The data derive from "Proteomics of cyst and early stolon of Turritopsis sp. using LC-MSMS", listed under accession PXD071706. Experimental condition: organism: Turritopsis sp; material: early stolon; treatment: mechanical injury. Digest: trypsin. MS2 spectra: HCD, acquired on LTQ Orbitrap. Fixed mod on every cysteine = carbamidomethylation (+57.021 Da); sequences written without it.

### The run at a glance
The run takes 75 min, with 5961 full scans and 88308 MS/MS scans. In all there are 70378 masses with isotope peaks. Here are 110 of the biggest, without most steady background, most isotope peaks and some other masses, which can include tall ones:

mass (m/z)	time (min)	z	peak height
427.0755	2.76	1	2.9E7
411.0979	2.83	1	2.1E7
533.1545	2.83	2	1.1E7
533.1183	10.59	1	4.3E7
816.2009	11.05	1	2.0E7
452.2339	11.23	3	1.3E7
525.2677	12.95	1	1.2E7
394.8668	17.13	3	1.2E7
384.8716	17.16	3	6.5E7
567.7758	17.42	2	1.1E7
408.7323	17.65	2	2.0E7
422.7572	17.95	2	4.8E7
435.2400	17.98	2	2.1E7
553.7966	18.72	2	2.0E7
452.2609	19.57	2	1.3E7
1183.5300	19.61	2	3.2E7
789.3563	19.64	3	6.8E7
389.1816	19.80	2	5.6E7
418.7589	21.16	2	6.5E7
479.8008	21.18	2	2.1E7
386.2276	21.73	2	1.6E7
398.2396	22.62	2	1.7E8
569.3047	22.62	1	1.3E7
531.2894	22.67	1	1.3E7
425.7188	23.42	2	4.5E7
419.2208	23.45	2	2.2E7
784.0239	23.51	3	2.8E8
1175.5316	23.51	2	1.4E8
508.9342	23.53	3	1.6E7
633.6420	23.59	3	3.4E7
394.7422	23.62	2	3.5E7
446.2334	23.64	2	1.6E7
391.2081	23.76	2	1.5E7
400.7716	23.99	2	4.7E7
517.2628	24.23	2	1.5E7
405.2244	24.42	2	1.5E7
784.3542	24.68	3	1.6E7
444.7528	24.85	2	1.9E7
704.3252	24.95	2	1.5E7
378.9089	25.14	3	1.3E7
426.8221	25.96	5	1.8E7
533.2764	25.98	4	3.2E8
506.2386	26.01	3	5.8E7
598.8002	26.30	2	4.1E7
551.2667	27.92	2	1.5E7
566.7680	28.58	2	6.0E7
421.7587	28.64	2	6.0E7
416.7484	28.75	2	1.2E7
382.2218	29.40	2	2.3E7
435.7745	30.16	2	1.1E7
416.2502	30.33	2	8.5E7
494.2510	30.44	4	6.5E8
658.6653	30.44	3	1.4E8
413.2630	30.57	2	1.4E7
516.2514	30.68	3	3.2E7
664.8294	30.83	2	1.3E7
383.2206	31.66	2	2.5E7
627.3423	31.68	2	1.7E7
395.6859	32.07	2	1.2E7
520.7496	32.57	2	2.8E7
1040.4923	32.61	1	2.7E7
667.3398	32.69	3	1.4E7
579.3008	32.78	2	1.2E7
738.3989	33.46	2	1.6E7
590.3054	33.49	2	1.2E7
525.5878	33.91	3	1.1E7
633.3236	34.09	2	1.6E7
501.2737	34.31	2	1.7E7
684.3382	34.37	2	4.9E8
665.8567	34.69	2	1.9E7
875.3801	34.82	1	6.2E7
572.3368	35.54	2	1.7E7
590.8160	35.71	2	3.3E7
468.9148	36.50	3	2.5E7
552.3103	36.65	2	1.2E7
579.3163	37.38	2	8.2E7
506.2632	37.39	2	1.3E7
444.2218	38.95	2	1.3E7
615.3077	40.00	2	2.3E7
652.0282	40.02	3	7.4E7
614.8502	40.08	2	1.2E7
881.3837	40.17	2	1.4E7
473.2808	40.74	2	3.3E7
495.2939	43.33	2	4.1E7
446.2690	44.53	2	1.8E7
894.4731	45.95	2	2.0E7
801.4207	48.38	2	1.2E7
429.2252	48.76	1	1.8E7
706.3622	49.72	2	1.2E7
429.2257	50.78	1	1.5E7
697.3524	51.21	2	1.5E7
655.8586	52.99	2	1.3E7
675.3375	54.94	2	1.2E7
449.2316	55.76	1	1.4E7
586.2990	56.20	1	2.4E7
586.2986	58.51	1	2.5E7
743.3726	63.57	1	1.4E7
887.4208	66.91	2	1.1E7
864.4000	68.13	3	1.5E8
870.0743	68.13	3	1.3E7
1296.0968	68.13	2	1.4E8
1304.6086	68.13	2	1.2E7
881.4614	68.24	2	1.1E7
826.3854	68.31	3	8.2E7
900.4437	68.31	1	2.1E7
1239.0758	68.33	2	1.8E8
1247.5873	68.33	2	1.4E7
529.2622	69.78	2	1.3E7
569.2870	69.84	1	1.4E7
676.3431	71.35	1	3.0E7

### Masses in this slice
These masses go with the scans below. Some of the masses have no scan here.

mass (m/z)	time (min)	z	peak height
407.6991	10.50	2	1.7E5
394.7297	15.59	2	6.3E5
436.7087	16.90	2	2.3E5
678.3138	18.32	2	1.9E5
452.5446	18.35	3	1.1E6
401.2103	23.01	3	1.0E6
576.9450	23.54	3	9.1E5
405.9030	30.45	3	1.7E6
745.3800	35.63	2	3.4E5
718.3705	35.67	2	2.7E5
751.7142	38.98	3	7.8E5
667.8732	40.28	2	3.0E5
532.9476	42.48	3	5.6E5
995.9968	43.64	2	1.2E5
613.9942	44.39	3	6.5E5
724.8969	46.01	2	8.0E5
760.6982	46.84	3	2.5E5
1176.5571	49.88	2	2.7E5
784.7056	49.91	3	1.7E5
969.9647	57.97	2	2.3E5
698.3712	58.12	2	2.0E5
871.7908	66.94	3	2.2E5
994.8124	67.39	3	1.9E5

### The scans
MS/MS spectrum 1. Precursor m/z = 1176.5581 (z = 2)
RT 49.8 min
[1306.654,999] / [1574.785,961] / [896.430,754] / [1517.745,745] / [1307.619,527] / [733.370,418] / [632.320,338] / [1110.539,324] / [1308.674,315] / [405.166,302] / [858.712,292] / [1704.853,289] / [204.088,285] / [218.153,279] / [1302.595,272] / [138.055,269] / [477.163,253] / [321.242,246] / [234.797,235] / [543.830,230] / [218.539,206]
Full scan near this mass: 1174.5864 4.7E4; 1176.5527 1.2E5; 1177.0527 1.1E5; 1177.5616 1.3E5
Annotated peaks: 218.153 = y2 +AK; 632.320 = y6; 733.370 = y7 +T; 896.430 = y8 +Y; 1110.539 = y10 +DV; 1306.654 = y12 +PV; 1517.745 = y14 +PN; 1574.785 = y15 +G; 477.163 = internal-TDME
Candidate: ISTTDMEGPNPVDVYTADDIAK, probable

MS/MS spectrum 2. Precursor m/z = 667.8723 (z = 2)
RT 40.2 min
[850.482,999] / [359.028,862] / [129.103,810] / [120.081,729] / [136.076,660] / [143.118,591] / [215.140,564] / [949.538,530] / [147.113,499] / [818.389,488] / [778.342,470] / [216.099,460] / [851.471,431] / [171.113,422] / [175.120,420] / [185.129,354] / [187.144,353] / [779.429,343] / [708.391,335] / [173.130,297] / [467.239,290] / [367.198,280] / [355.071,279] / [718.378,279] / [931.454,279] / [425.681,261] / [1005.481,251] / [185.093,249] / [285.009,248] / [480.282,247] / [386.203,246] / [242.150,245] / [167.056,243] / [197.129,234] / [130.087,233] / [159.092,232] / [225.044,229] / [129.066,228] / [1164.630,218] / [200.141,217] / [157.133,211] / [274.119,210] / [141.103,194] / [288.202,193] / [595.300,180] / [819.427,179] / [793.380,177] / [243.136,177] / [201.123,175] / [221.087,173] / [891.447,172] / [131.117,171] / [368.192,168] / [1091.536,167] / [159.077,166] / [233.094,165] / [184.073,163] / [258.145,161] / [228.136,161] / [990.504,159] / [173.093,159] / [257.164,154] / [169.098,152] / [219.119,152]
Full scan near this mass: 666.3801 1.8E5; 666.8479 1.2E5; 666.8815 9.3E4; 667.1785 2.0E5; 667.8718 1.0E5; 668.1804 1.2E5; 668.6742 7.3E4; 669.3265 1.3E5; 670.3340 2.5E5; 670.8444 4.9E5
Annotated peaks: none
Candidate: not identified

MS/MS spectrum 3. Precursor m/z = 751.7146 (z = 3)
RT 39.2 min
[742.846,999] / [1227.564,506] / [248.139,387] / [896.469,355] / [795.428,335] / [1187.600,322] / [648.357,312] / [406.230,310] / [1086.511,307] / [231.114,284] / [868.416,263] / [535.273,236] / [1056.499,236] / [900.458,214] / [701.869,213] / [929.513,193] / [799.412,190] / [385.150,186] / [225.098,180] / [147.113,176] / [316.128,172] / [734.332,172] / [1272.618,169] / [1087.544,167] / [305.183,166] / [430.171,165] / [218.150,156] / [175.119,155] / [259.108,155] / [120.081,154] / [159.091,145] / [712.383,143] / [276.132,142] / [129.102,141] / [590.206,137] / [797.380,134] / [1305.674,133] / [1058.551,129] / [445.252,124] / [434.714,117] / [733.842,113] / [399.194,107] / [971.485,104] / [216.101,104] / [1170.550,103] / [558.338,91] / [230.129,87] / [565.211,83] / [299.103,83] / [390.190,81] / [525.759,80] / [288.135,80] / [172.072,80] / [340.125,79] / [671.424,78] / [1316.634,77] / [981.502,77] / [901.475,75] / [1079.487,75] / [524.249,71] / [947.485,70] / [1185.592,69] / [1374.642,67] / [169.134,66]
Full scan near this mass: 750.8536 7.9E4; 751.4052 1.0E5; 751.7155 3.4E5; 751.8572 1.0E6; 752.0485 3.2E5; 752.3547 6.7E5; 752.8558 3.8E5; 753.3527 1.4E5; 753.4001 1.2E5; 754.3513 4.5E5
Annotated peaks: 175.119 = y1 +R; 712.383 = y6; 799.412 = y7 +S; 900.458 = y8 +T; 971.485 = y9 +A; 1086.511 = y10 +D; 1185.592 = y11 +V; 1272.618 = y12 +S; 225.098 = b2 +SH; 340.125 = b3 +D; 524.249 = b5 +AL; 797.380 = b8 +TTA; 399.194 = b8^2; 868.416 = b9 +A; 434.714 = b9^2; 981.502 = b10 +L; 390.190 = b8-18^2; 525.759 = b11-18^2
Candidate: SHDALTTAALSVDATSGETHLR, secure

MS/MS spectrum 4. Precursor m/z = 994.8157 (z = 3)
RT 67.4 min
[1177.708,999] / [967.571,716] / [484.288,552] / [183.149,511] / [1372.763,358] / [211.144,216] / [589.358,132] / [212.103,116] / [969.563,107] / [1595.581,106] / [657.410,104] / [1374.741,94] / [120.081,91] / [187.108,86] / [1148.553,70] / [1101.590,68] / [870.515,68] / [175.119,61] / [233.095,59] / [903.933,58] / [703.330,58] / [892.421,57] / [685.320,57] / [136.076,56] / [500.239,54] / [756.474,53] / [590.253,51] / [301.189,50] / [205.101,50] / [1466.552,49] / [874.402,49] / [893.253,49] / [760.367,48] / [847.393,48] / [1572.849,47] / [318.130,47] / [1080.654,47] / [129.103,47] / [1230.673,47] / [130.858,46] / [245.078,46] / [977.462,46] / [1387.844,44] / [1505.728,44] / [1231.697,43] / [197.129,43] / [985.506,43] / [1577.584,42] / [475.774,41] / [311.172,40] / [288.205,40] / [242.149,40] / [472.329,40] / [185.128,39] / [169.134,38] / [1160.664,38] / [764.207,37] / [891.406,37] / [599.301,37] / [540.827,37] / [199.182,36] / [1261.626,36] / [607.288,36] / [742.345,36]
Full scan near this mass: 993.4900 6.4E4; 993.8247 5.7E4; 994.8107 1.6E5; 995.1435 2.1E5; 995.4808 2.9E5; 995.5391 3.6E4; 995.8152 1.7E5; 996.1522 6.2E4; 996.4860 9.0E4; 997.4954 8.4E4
Annotated peaks: 175.119 = y1 +R; 288.205 = y2 +L; 472.329 = y4 +AI; 657.410 = y6 +NA; 756.474 = y7 +V; 870.515 = y8 +N; 967.571 = y9 +P; 484.288 = y9^2; 1080.654 = y10 +L; 540.827 = y10^2; 1177.708 = y11 +P; 589.358 = y11^2; 1387.844 = y13 +PI; 233.095 = b2 +TM; 590.253 = b5 +LED; 703.330 = b6 +L; 760.367 = b7 +G; 891.406 = b8 +M; 1466.552 = b13; 1595.581 = b14 +E; 475.774 = y9-17^2; 1160.664 = y11-17; 685.320 = b6-18; 742.345 = b7-18; 1577.584 = b14-18; 205.101 = a2; 183.149 = internal-PI-28; 185.128 = internal-AI; 211.144 = internal-PI; 212.103 = internal-PN; 245.078 = internal-ED; 311.172 = internal-PNV
Candidate: TMLEDLGMDDDDDEPIPLPNVNAAILR, secure

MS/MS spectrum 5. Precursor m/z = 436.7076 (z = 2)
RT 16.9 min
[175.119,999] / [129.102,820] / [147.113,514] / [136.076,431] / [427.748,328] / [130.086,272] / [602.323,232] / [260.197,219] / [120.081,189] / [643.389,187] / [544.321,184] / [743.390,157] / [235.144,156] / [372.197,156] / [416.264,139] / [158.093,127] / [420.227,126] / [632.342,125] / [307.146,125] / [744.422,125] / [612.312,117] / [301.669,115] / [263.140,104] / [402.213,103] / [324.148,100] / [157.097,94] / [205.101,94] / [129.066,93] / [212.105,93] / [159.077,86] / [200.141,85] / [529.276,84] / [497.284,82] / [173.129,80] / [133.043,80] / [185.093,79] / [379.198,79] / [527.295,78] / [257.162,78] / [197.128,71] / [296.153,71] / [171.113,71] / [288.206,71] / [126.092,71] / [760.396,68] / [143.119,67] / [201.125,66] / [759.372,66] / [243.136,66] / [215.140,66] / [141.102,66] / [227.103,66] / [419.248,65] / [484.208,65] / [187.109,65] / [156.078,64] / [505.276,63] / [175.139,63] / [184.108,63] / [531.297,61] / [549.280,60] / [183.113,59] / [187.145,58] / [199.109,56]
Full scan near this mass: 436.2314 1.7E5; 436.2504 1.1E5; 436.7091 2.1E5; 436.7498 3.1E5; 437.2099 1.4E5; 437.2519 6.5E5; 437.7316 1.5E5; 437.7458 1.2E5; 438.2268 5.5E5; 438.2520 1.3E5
Annotated peaks: none
Candidate: unknown

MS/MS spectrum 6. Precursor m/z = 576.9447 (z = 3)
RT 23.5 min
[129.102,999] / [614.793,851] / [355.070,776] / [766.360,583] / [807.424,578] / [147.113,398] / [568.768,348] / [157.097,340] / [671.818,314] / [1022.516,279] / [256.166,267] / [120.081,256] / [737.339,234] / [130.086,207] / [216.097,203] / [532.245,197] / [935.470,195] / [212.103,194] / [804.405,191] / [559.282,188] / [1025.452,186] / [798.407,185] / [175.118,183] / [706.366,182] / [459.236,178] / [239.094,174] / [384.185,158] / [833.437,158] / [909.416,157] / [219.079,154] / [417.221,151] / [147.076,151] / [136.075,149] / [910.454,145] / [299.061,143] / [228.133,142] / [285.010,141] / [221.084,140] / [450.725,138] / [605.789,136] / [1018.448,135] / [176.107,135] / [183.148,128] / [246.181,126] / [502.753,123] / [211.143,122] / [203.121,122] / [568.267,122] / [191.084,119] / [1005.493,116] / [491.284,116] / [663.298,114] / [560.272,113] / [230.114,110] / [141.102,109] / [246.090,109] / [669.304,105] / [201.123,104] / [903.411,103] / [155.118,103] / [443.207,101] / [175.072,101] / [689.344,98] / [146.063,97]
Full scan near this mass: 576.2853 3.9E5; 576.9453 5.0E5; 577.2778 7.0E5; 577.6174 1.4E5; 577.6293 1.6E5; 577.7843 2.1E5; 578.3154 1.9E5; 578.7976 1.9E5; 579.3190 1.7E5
Annotated peaks: none
Candidate: unidentified

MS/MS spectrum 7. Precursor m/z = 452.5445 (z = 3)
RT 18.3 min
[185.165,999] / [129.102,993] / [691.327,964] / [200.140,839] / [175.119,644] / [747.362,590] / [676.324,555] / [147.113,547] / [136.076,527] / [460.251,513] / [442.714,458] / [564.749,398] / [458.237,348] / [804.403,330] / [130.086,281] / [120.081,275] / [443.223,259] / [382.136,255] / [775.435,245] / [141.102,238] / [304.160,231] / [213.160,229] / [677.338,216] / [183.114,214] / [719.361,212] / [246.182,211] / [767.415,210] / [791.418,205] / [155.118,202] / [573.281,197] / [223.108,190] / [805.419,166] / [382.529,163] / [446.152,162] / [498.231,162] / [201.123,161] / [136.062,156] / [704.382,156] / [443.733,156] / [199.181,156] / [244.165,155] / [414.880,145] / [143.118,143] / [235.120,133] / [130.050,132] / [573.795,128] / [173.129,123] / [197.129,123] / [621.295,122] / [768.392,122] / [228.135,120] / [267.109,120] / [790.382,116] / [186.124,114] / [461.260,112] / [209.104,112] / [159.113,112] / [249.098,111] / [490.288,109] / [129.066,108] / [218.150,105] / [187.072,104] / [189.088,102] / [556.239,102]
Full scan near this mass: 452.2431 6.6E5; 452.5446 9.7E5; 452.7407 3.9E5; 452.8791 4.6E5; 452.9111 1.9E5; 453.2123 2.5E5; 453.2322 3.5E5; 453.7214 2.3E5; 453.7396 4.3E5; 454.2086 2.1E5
Annotated peaks: 175.119 = y1 +R; 304.160 = y2 +E; 460.251 = y4 +GV; 676.324 = y6 +SE; 747.362 = y7 +A; 442.714 = y8^2 +H; 564.749 = y10^2 +DE; 621.295 = y11^2 +I; 228.135 = b2 +NI; 443.223 = y4-17; 498.231 = y9-18^2; 556.239 = y10-17^2; 200.140 = a2; 382.136 = internal-DEH
Candidate: NIDEHASEGVER, secure

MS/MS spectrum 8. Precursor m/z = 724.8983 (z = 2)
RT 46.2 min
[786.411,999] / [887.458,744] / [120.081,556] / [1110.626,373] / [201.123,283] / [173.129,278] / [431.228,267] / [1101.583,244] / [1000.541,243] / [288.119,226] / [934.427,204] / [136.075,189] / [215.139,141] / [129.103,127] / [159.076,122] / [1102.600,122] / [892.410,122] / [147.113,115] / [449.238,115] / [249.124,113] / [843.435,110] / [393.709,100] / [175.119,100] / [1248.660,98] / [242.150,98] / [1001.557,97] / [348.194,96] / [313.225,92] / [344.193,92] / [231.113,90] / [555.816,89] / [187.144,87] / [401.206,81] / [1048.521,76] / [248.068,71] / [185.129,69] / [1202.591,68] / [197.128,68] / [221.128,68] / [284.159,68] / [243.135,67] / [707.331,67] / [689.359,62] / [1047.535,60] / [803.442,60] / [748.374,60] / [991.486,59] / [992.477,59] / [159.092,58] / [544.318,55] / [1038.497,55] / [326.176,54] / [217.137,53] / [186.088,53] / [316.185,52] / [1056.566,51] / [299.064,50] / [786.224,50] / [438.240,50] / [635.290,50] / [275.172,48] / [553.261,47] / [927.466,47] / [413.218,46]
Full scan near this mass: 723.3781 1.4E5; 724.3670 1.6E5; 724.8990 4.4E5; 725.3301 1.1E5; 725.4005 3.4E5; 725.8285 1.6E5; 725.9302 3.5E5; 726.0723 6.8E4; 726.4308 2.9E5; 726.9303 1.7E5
Annotated peaks: 175.119 = y1 +R; 689.359 = y6; 786.411 = y7 +P; 393.709 = y7^2; 887.458 = y8 +T; 1000.541 = y9 +I; 1101.583 = y10 +T; 1248.660 = y11 +F; 201.123 = b2 +SI; 348.194 = b3 +F; 449.238 = b4 +T; 431.228 = b4-18; 544.318 = b5-18; 173.129 = a2; 187.144 = internal-TI-28; 197.128 = internal-TI-18; 215.139 = internal-TI; 221.128 = internal-FT-28; 231.113 = internal-FT-18; 242.150 = internal-QI; 249.124 = internal-FT; 316.185 = internal-TIT; 120.081 = immonium F
Candidate: SIFTITPGSEQIR, secure

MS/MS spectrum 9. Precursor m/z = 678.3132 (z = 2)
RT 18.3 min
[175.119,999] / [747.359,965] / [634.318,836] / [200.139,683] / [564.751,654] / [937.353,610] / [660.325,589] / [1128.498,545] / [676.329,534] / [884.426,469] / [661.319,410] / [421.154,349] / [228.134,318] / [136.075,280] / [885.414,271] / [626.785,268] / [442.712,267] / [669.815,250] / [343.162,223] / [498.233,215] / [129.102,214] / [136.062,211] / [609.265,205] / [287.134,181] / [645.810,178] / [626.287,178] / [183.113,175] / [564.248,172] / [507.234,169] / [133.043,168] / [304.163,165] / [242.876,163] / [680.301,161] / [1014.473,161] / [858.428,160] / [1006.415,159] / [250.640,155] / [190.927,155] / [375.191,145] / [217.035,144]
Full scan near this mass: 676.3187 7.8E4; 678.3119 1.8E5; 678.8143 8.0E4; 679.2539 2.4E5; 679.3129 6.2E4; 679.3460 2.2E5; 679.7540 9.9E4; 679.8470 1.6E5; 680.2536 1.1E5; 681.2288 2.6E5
Same neutral mass as scan 7, in a different charge state and at about the same time. Shared peaks include that scan's b2, y1, y2, y6, y7, y8^2 and y10^2.
Annotated peaks: 175.119 = y1 +R; 304.163 = y2 +E; 676.329 = y6; 747.359 = y7 +A; 884.426 = y8 +H; 442.712 = y8^2; 507.234 = y9^2 +E; 1128.498 = y10 +D; 564.751 = y10^2; 228.134 = b2 +NI; 343.162 = b3 +D; 609.265 = b5 +EH; 680.301 = b6 +A; 287.134 = y2-17; 498.233 = y9-18^2; 200.139 = a2
Candidate: NIDEHASEGVER, secure

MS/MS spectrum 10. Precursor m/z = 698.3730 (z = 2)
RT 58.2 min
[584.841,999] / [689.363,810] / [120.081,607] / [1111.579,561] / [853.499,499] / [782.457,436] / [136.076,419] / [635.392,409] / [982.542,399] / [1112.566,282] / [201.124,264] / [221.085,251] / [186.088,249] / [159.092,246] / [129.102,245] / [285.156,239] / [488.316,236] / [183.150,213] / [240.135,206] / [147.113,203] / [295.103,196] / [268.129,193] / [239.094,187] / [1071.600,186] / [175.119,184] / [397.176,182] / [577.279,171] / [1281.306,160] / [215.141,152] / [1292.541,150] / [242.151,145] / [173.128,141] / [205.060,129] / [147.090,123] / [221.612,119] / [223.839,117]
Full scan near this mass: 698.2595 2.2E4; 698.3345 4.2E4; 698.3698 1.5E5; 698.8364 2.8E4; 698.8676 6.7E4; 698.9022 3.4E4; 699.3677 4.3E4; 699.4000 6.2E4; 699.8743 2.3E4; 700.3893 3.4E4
Annotated peaks: 175.119 = y1 +R; 488.316 = y4 +TLV; 635.392 = y5 +F; 782.457 = y6 +F; 853.499 = y7 +A; 982.542 = y8 +E; 1111.579 = y9 +E; 186.088 = b2 +QG; 285.156 = b3 +V; 268.129 = b3-17; 397.176 = b4-17; 689.363 = prec-18^2; 215.141 = internal-TL; 120.081 = immonium F
Candidate: QGVEEAFFTLVR, secure

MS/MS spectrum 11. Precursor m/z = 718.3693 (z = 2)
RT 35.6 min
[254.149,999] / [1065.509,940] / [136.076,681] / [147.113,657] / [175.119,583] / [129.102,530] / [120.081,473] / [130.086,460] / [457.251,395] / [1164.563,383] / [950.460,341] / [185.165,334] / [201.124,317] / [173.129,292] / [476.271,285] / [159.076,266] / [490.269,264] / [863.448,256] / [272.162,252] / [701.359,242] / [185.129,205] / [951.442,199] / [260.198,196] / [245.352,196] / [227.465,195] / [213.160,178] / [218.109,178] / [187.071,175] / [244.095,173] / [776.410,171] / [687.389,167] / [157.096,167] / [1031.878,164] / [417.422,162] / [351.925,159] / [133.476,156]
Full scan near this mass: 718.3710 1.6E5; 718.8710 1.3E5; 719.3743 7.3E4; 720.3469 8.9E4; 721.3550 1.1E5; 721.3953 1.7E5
Annotated peaks: 147.113 = y1 +K; 260.198 = y2 +I; 476.271 = y4 +TD; 776.410 = y7 +NSV; 863.448 = y8 +S; 1065.509 = y10 +DS; 1164.563 = y11 +V; 159.076 = b2 +AS; 272.162 = b3 +L; 129.102 = y1-18; 130.086 = y1-17; 254.149 = b3-18; 173.129 = internal-SL-28; 185.165 = internal-LV-28; 201.124 = internal-SL; 213.160 = internal-LV
Candidate: ASLVDSSNSVTDIK, secure

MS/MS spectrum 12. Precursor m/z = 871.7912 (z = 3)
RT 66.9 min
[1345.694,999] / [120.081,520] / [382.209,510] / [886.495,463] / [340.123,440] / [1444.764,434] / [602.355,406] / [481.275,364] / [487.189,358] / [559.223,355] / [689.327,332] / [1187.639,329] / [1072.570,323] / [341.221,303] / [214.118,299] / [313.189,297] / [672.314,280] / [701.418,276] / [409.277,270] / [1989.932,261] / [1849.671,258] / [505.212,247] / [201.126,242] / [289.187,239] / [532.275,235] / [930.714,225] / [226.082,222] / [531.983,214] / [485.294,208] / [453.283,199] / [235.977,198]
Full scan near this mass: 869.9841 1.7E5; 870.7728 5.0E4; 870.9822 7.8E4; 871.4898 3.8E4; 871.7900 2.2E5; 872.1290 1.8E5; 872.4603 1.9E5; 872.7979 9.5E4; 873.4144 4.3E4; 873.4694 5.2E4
Annotated peaks: 289.187 = y3 +AAK; 602.355 = y6 +LEA; 701.418 = y7 +V; 886.495 = y9 +NA; 1187.639 = y12 +DSV; 1345.694 = y14 +GT; 1444.764 = y15 +V; 505.212 = b4; 689.327 = b6 +AL; 201.126 = y2-17; 226.082 = b2-18; 340.123 = b3-18; 487.189 = b4-18; 559.223 = b5-17; 214.118 = internal-VN; 313.189 = internal-VNV; 382.209 = internal-PAVN; 481.275 = internal-PAVNV; 120.081 = immonium F
Candidate: ENNFALPAVNVVGTDSVNAVLEAAAK, probable

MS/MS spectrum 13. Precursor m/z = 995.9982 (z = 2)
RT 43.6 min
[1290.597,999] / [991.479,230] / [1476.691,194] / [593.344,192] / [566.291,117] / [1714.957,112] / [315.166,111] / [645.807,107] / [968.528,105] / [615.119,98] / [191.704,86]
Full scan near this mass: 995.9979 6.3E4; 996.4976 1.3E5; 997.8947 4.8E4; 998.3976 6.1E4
Annotated peaks: 593.344 = y5; 991.479 = y9; 1290.597 = y12 +PSD; 645.807 = y12^2; 1476.691 = y14 +SV; 315.166 = b4
Candidate: GTGVVTSVPSDAPDDYAALR, probable

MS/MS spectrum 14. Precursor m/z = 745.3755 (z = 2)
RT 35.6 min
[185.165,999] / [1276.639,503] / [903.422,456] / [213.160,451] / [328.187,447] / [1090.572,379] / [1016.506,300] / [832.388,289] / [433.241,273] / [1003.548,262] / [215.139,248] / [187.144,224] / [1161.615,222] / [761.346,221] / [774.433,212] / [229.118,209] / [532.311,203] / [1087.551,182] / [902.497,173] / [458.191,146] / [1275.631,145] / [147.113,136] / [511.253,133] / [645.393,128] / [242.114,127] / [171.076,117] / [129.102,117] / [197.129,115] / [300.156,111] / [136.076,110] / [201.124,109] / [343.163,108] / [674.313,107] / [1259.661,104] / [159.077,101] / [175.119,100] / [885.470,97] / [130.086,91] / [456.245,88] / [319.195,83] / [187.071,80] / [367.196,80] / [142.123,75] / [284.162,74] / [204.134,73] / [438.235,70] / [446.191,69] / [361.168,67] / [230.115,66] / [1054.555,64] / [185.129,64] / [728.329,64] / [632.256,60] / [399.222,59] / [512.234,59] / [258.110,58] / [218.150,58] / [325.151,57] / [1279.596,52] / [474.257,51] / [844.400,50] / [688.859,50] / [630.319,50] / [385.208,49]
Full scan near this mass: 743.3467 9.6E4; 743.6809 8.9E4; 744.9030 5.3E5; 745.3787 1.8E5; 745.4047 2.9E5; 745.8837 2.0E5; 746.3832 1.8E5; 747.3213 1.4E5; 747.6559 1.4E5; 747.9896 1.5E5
Annotated peaks: 147.113 = y1 +K; 204.134 = y2 +G; 367.196 = y3 +Y; 511.253 = y5 +GS; 674.313 = y6 +Y; 761.346 = y7 +S; 832.388 = y8 +A; 903.422 = y9 +A; 1016.506 = y10 +I; 1087.551 = y11 +A; 1275.631 = y13 +ST; 215.139 = b2 +LT; 474.257 = b5 +STA; 129.102 = y1-18; 130.086 = y1-17; 197.129 = b2-18; 284.162 = b3-18; 385.208 = b4-18; 456.245 = b5-18; 187.144 = a2; 230.115 = internal-AAS; 136.076 = immonium Y
Candidate: LTSTAIAASYGSYGK, secure

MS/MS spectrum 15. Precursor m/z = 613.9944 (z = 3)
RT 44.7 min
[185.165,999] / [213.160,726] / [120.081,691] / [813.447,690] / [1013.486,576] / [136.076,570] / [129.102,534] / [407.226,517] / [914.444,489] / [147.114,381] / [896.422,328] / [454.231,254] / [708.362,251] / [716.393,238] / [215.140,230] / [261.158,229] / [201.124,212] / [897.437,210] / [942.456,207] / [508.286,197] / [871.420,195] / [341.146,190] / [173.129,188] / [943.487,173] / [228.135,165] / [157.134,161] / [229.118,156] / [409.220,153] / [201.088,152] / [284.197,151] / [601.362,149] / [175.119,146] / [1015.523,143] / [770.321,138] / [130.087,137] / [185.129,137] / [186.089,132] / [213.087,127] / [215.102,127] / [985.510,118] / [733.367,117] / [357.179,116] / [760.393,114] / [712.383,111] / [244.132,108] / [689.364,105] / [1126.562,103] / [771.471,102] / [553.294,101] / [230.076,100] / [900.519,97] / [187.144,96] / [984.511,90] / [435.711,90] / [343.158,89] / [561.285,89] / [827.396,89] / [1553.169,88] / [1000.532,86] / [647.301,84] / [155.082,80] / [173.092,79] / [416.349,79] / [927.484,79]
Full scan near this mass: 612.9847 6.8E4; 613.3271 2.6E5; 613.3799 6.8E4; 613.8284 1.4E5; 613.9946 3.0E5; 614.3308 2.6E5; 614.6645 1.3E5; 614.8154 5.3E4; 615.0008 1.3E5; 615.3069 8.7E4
Annotated peaks: 147.114 = y1 +K; 261.158 = y2 +N; 601.362 = y5 +QLV; 716.393 = y6 +D; 813.447 = y7 +P; 407.226 = y7^2; 215.140 = b2 +LT; 409.220 = b4 +GH; 508.286 = b5 +V; 712.383 = b7 +GF; 827.396 = b8 +D; 914.444 = b9 +S; 129.102 = y1-18; 130.087 = y1-17; 244.132 = y2-17; 896.422 = b9-18; 187.144 = a2; 341.146 = internal-PDQ; 357.179 = internal-DQL; 454.231 = internal-LPDQ; 120.081 = immonium F
Candidate: LTGHVGFDSLPDQLVNK, secure

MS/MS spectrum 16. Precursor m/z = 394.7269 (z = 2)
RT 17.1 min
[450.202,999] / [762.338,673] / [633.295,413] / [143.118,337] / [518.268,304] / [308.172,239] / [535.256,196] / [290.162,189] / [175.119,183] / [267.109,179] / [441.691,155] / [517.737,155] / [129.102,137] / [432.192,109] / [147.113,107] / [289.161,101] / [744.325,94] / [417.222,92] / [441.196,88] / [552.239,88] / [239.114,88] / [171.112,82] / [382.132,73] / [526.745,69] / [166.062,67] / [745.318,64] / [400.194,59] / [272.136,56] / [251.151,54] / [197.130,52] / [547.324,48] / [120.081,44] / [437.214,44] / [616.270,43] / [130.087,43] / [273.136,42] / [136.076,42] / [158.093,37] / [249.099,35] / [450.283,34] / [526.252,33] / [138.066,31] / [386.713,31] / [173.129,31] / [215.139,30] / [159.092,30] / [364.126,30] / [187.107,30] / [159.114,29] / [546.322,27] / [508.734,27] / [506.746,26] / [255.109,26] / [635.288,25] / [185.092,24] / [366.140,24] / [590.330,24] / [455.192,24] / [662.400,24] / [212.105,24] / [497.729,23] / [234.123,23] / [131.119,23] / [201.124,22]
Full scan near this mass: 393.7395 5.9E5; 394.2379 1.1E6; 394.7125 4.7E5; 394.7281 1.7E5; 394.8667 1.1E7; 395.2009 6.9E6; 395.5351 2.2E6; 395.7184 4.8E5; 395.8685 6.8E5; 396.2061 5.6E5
Annotated peaks: none
Candidate: none found

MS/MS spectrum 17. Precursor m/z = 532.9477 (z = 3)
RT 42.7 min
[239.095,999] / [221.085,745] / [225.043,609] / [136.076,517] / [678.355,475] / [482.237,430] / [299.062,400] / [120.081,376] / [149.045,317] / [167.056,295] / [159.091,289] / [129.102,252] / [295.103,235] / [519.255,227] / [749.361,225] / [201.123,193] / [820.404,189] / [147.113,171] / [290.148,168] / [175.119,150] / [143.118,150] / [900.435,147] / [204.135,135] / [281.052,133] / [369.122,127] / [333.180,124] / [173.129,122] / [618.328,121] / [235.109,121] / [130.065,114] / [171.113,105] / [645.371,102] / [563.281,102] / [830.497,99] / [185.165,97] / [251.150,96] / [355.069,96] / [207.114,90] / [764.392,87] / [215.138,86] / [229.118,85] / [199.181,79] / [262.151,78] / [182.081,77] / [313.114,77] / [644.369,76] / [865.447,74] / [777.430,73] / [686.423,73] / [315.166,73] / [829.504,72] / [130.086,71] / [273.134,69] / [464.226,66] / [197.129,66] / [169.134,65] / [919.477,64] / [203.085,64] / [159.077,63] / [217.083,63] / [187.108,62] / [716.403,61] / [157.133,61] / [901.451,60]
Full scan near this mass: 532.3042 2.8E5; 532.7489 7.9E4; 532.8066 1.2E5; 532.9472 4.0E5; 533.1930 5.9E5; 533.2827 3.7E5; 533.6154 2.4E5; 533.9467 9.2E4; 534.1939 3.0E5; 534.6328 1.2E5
Annotated peaks: 147.113 = y1 +K; 204.135 = y2 +G; 333.180 = y3 +E; 519.255 = y4 +W; 618.328 = y5 +V; 749.361 = y6 +M; 820.404 = y7 +A; 919.477 = y8 +V; 251.150 = b2 +HI; 482.237 = b5 +SSG; 290.148 = b6^2 +P; 678.355 = b7 +V; 777.430 = b8 +V; 129.102 = y1-18; 130.086 = y1-17; 187.108 = y2-17; 315.166 = y3-18; 901.451 = y8-18; 464.226 = b5-18; 159.091 = immonium W
Candidate: HISSGPVVAMVWEGK, secure

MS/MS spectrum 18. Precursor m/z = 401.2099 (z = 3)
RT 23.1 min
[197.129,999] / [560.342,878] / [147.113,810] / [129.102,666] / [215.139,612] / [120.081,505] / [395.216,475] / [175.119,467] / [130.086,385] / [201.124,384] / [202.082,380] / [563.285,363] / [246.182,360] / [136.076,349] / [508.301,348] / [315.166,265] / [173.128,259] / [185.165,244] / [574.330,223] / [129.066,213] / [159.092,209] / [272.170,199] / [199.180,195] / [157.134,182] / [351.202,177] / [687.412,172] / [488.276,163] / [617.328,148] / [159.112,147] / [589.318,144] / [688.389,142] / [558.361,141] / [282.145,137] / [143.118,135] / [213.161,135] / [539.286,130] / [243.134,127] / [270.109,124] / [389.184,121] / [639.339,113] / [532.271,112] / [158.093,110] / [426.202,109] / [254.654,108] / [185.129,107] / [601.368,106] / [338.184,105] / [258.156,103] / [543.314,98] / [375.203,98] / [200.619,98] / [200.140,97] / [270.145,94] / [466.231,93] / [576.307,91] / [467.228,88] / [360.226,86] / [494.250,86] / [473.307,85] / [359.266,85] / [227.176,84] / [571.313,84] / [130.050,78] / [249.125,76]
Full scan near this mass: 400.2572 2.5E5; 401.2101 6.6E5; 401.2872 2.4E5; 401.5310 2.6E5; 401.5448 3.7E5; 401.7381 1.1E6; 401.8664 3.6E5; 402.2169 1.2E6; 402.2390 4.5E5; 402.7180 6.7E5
Annotated peaks: 147.113 = y1 +K; 351.202 = y3 +GF; 466.231 = y4 +D; 563.285 = y5 +P; 282.145 = y5^2; 258.156 = b2 +TR; 395.216 = b3 +H; 508.301 = b4 +L; 254.654 = b4^2; 639.339 = b5 +M; 129.102 = y1-18; 130.086 = y1-17; 270.109 = internal-PDG; 120.081 = immonium F
Candidate: TRHLMPDGFK, secure

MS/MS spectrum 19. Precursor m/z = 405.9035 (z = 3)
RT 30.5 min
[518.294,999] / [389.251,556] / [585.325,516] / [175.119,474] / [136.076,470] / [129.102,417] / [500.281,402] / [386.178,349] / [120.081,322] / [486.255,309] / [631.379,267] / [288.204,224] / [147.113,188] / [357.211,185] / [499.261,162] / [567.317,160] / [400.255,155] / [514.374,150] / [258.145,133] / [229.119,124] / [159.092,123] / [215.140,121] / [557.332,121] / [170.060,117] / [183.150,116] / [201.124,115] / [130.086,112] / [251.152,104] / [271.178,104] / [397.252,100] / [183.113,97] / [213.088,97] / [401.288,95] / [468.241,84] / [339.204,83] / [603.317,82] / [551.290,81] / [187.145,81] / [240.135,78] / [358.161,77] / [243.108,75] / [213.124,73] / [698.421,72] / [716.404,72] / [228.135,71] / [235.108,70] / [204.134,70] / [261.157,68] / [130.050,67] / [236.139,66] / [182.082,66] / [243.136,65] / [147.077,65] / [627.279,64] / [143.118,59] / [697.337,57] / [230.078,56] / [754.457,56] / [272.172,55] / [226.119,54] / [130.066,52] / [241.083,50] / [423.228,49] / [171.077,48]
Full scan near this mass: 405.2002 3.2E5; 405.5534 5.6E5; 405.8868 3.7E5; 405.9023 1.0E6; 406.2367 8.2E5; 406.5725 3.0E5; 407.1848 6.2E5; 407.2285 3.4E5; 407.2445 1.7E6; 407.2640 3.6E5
Annotated peaks: 175.119 = y1 +R; 288.204 = y2 +I; 389.251 = y3 +T; 518.294 = y4 +E; 631.379 = y5 +I; 258.145 = b2 +KE; 357.211 = b3 +V; 486.255 = b4 +E; 585.325 = b5 +V; 271.178 = y2-17; 500.281 = y4-18; 240.135 = b2-18; 339.204 = b3-18; 468.241 = b4-18; 567.317 = b5-18; 557.332 = a5; 187.145 = internal-TI-28; 201.124 = internal-EV-28; 215.140 = internal-TI; 229.119 = internal-EV; 243.136 = internal-IE; 358.161 = internal-EVE
Candidate: KEVEVIETIR, secure

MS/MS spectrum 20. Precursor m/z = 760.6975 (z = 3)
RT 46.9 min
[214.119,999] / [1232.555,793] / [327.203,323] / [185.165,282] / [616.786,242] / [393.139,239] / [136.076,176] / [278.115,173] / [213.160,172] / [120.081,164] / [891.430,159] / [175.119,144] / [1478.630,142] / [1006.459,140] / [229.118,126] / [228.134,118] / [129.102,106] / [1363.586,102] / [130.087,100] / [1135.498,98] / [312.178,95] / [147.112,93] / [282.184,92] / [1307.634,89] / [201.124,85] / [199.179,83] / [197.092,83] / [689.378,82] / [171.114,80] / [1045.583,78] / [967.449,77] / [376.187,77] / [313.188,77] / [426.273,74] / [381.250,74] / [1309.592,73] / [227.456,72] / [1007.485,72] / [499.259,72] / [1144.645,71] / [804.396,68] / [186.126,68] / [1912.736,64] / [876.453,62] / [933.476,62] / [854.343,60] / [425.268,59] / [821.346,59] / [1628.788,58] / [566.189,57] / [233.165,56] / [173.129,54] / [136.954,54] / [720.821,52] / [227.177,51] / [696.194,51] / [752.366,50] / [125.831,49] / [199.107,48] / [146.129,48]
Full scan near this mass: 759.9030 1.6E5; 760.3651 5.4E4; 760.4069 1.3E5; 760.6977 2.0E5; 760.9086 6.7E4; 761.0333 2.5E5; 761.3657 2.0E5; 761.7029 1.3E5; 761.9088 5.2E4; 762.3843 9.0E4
Annotated peaks: 175.119 = y1 +R; 312.178 = y2 +H; 425.268 = y3 +L; 689.378 = y5 +TY; 804.396 = y6 +D; 891.430 = y7 +S; 1006.459 = y8 +D; 1135.498 = y9 +E; 1232.555 = y10 +P; 616.786 = y10^2; 1363.586 = y11 +M; 1478.630 = y12 +D; 821.346 = y13^2 +Y; 214.119 = b2 +VN; 327.203 = b3 +I; 426.273 = b4 +V; 197.092 = b2-17; 186.126 = a2; 185.165 = internal-IV-28; 213.160 = internal-IV; 228.134 = internal-NI; 278.115 = internal-NY; 313.188 = internal-VVN; 393.139 = internal-NYD; 136.076 = immonium Y
Candidate: VNIVVNYDMPEDSDTYLHR, secure

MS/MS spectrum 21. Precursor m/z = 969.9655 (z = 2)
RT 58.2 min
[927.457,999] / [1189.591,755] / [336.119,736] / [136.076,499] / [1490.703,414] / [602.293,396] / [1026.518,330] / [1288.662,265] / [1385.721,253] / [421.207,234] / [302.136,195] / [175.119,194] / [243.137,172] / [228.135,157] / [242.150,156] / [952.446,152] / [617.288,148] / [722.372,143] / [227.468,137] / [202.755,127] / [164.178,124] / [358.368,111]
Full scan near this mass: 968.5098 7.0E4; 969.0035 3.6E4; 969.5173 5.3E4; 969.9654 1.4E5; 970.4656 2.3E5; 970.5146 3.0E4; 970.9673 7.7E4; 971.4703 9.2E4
Annotated peaks: 175.119 = y1 +R; 602.293 = y4 +YYT; 927.457 = y7 +PLD; 1026.518 = y8 +V; 1189.591 = y9 +Y; 1288.662 = y10 +V; 336.119 = b3 +YGD; 302.136 = internal-SDV; 136.076 = immonium Y
Candidate: YGDISDVYVPLDYYTR, secure

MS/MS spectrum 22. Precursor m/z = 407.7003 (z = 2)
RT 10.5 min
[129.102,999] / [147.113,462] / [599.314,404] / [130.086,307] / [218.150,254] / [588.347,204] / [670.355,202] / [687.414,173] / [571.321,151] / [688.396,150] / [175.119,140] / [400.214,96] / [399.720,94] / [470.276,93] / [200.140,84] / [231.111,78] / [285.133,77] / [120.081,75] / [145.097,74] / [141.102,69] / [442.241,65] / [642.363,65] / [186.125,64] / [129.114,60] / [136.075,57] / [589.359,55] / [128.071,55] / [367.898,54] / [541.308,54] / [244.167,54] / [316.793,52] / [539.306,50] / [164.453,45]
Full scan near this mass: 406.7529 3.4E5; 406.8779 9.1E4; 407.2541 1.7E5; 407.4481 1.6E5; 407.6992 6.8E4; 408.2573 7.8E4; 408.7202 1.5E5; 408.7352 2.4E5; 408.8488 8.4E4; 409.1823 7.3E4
Annotated peaks: none
Candidate: not identified

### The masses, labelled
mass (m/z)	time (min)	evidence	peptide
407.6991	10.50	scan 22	unknown
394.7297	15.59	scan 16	unknown
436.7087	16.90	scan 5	unknown
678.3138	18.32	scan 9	NIDEHASEGVER
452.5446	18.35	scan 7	NIDEHASEGVER
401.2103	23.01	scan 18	TRHLMPDGFK
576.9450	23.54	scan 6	unknown
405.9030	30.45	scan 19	KEVEVIETIR
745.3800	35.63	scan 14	LTSTAIAASYGSYGK
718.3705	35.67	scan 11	ASLVDSSNSVTDIK
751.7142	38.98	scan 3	SHDALTTAALSVDATSGETHLR
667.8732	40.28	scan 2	unknown
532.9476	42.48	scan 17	HISSGPVVAMVWEGK
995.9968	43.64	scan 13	GTGVVTSVPSDAPDDYAALR
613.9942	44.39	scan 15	LTGHVGFDSLPDQLVNK
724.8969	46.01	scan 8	SIFTITPGSEQIR
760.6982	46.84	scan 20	VNIVVNYDMPEDSDTYLHR
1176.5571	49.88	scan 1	ISTTDMEGPNPVDVYTADDIAK
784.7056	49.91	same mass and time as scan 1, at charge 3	ISTTDMEGPNPVDVYTADDIAK
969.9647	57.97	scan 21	YGDISDVYVPLDYYTR
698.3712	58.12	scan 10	QGVEEAFFTLVR
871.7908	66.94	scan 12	ENNFALPAVNVVGTDSVNAVLEAAAK
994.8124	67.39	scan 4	TMLEDLGMDDDDDEPIPLPNVNAAILR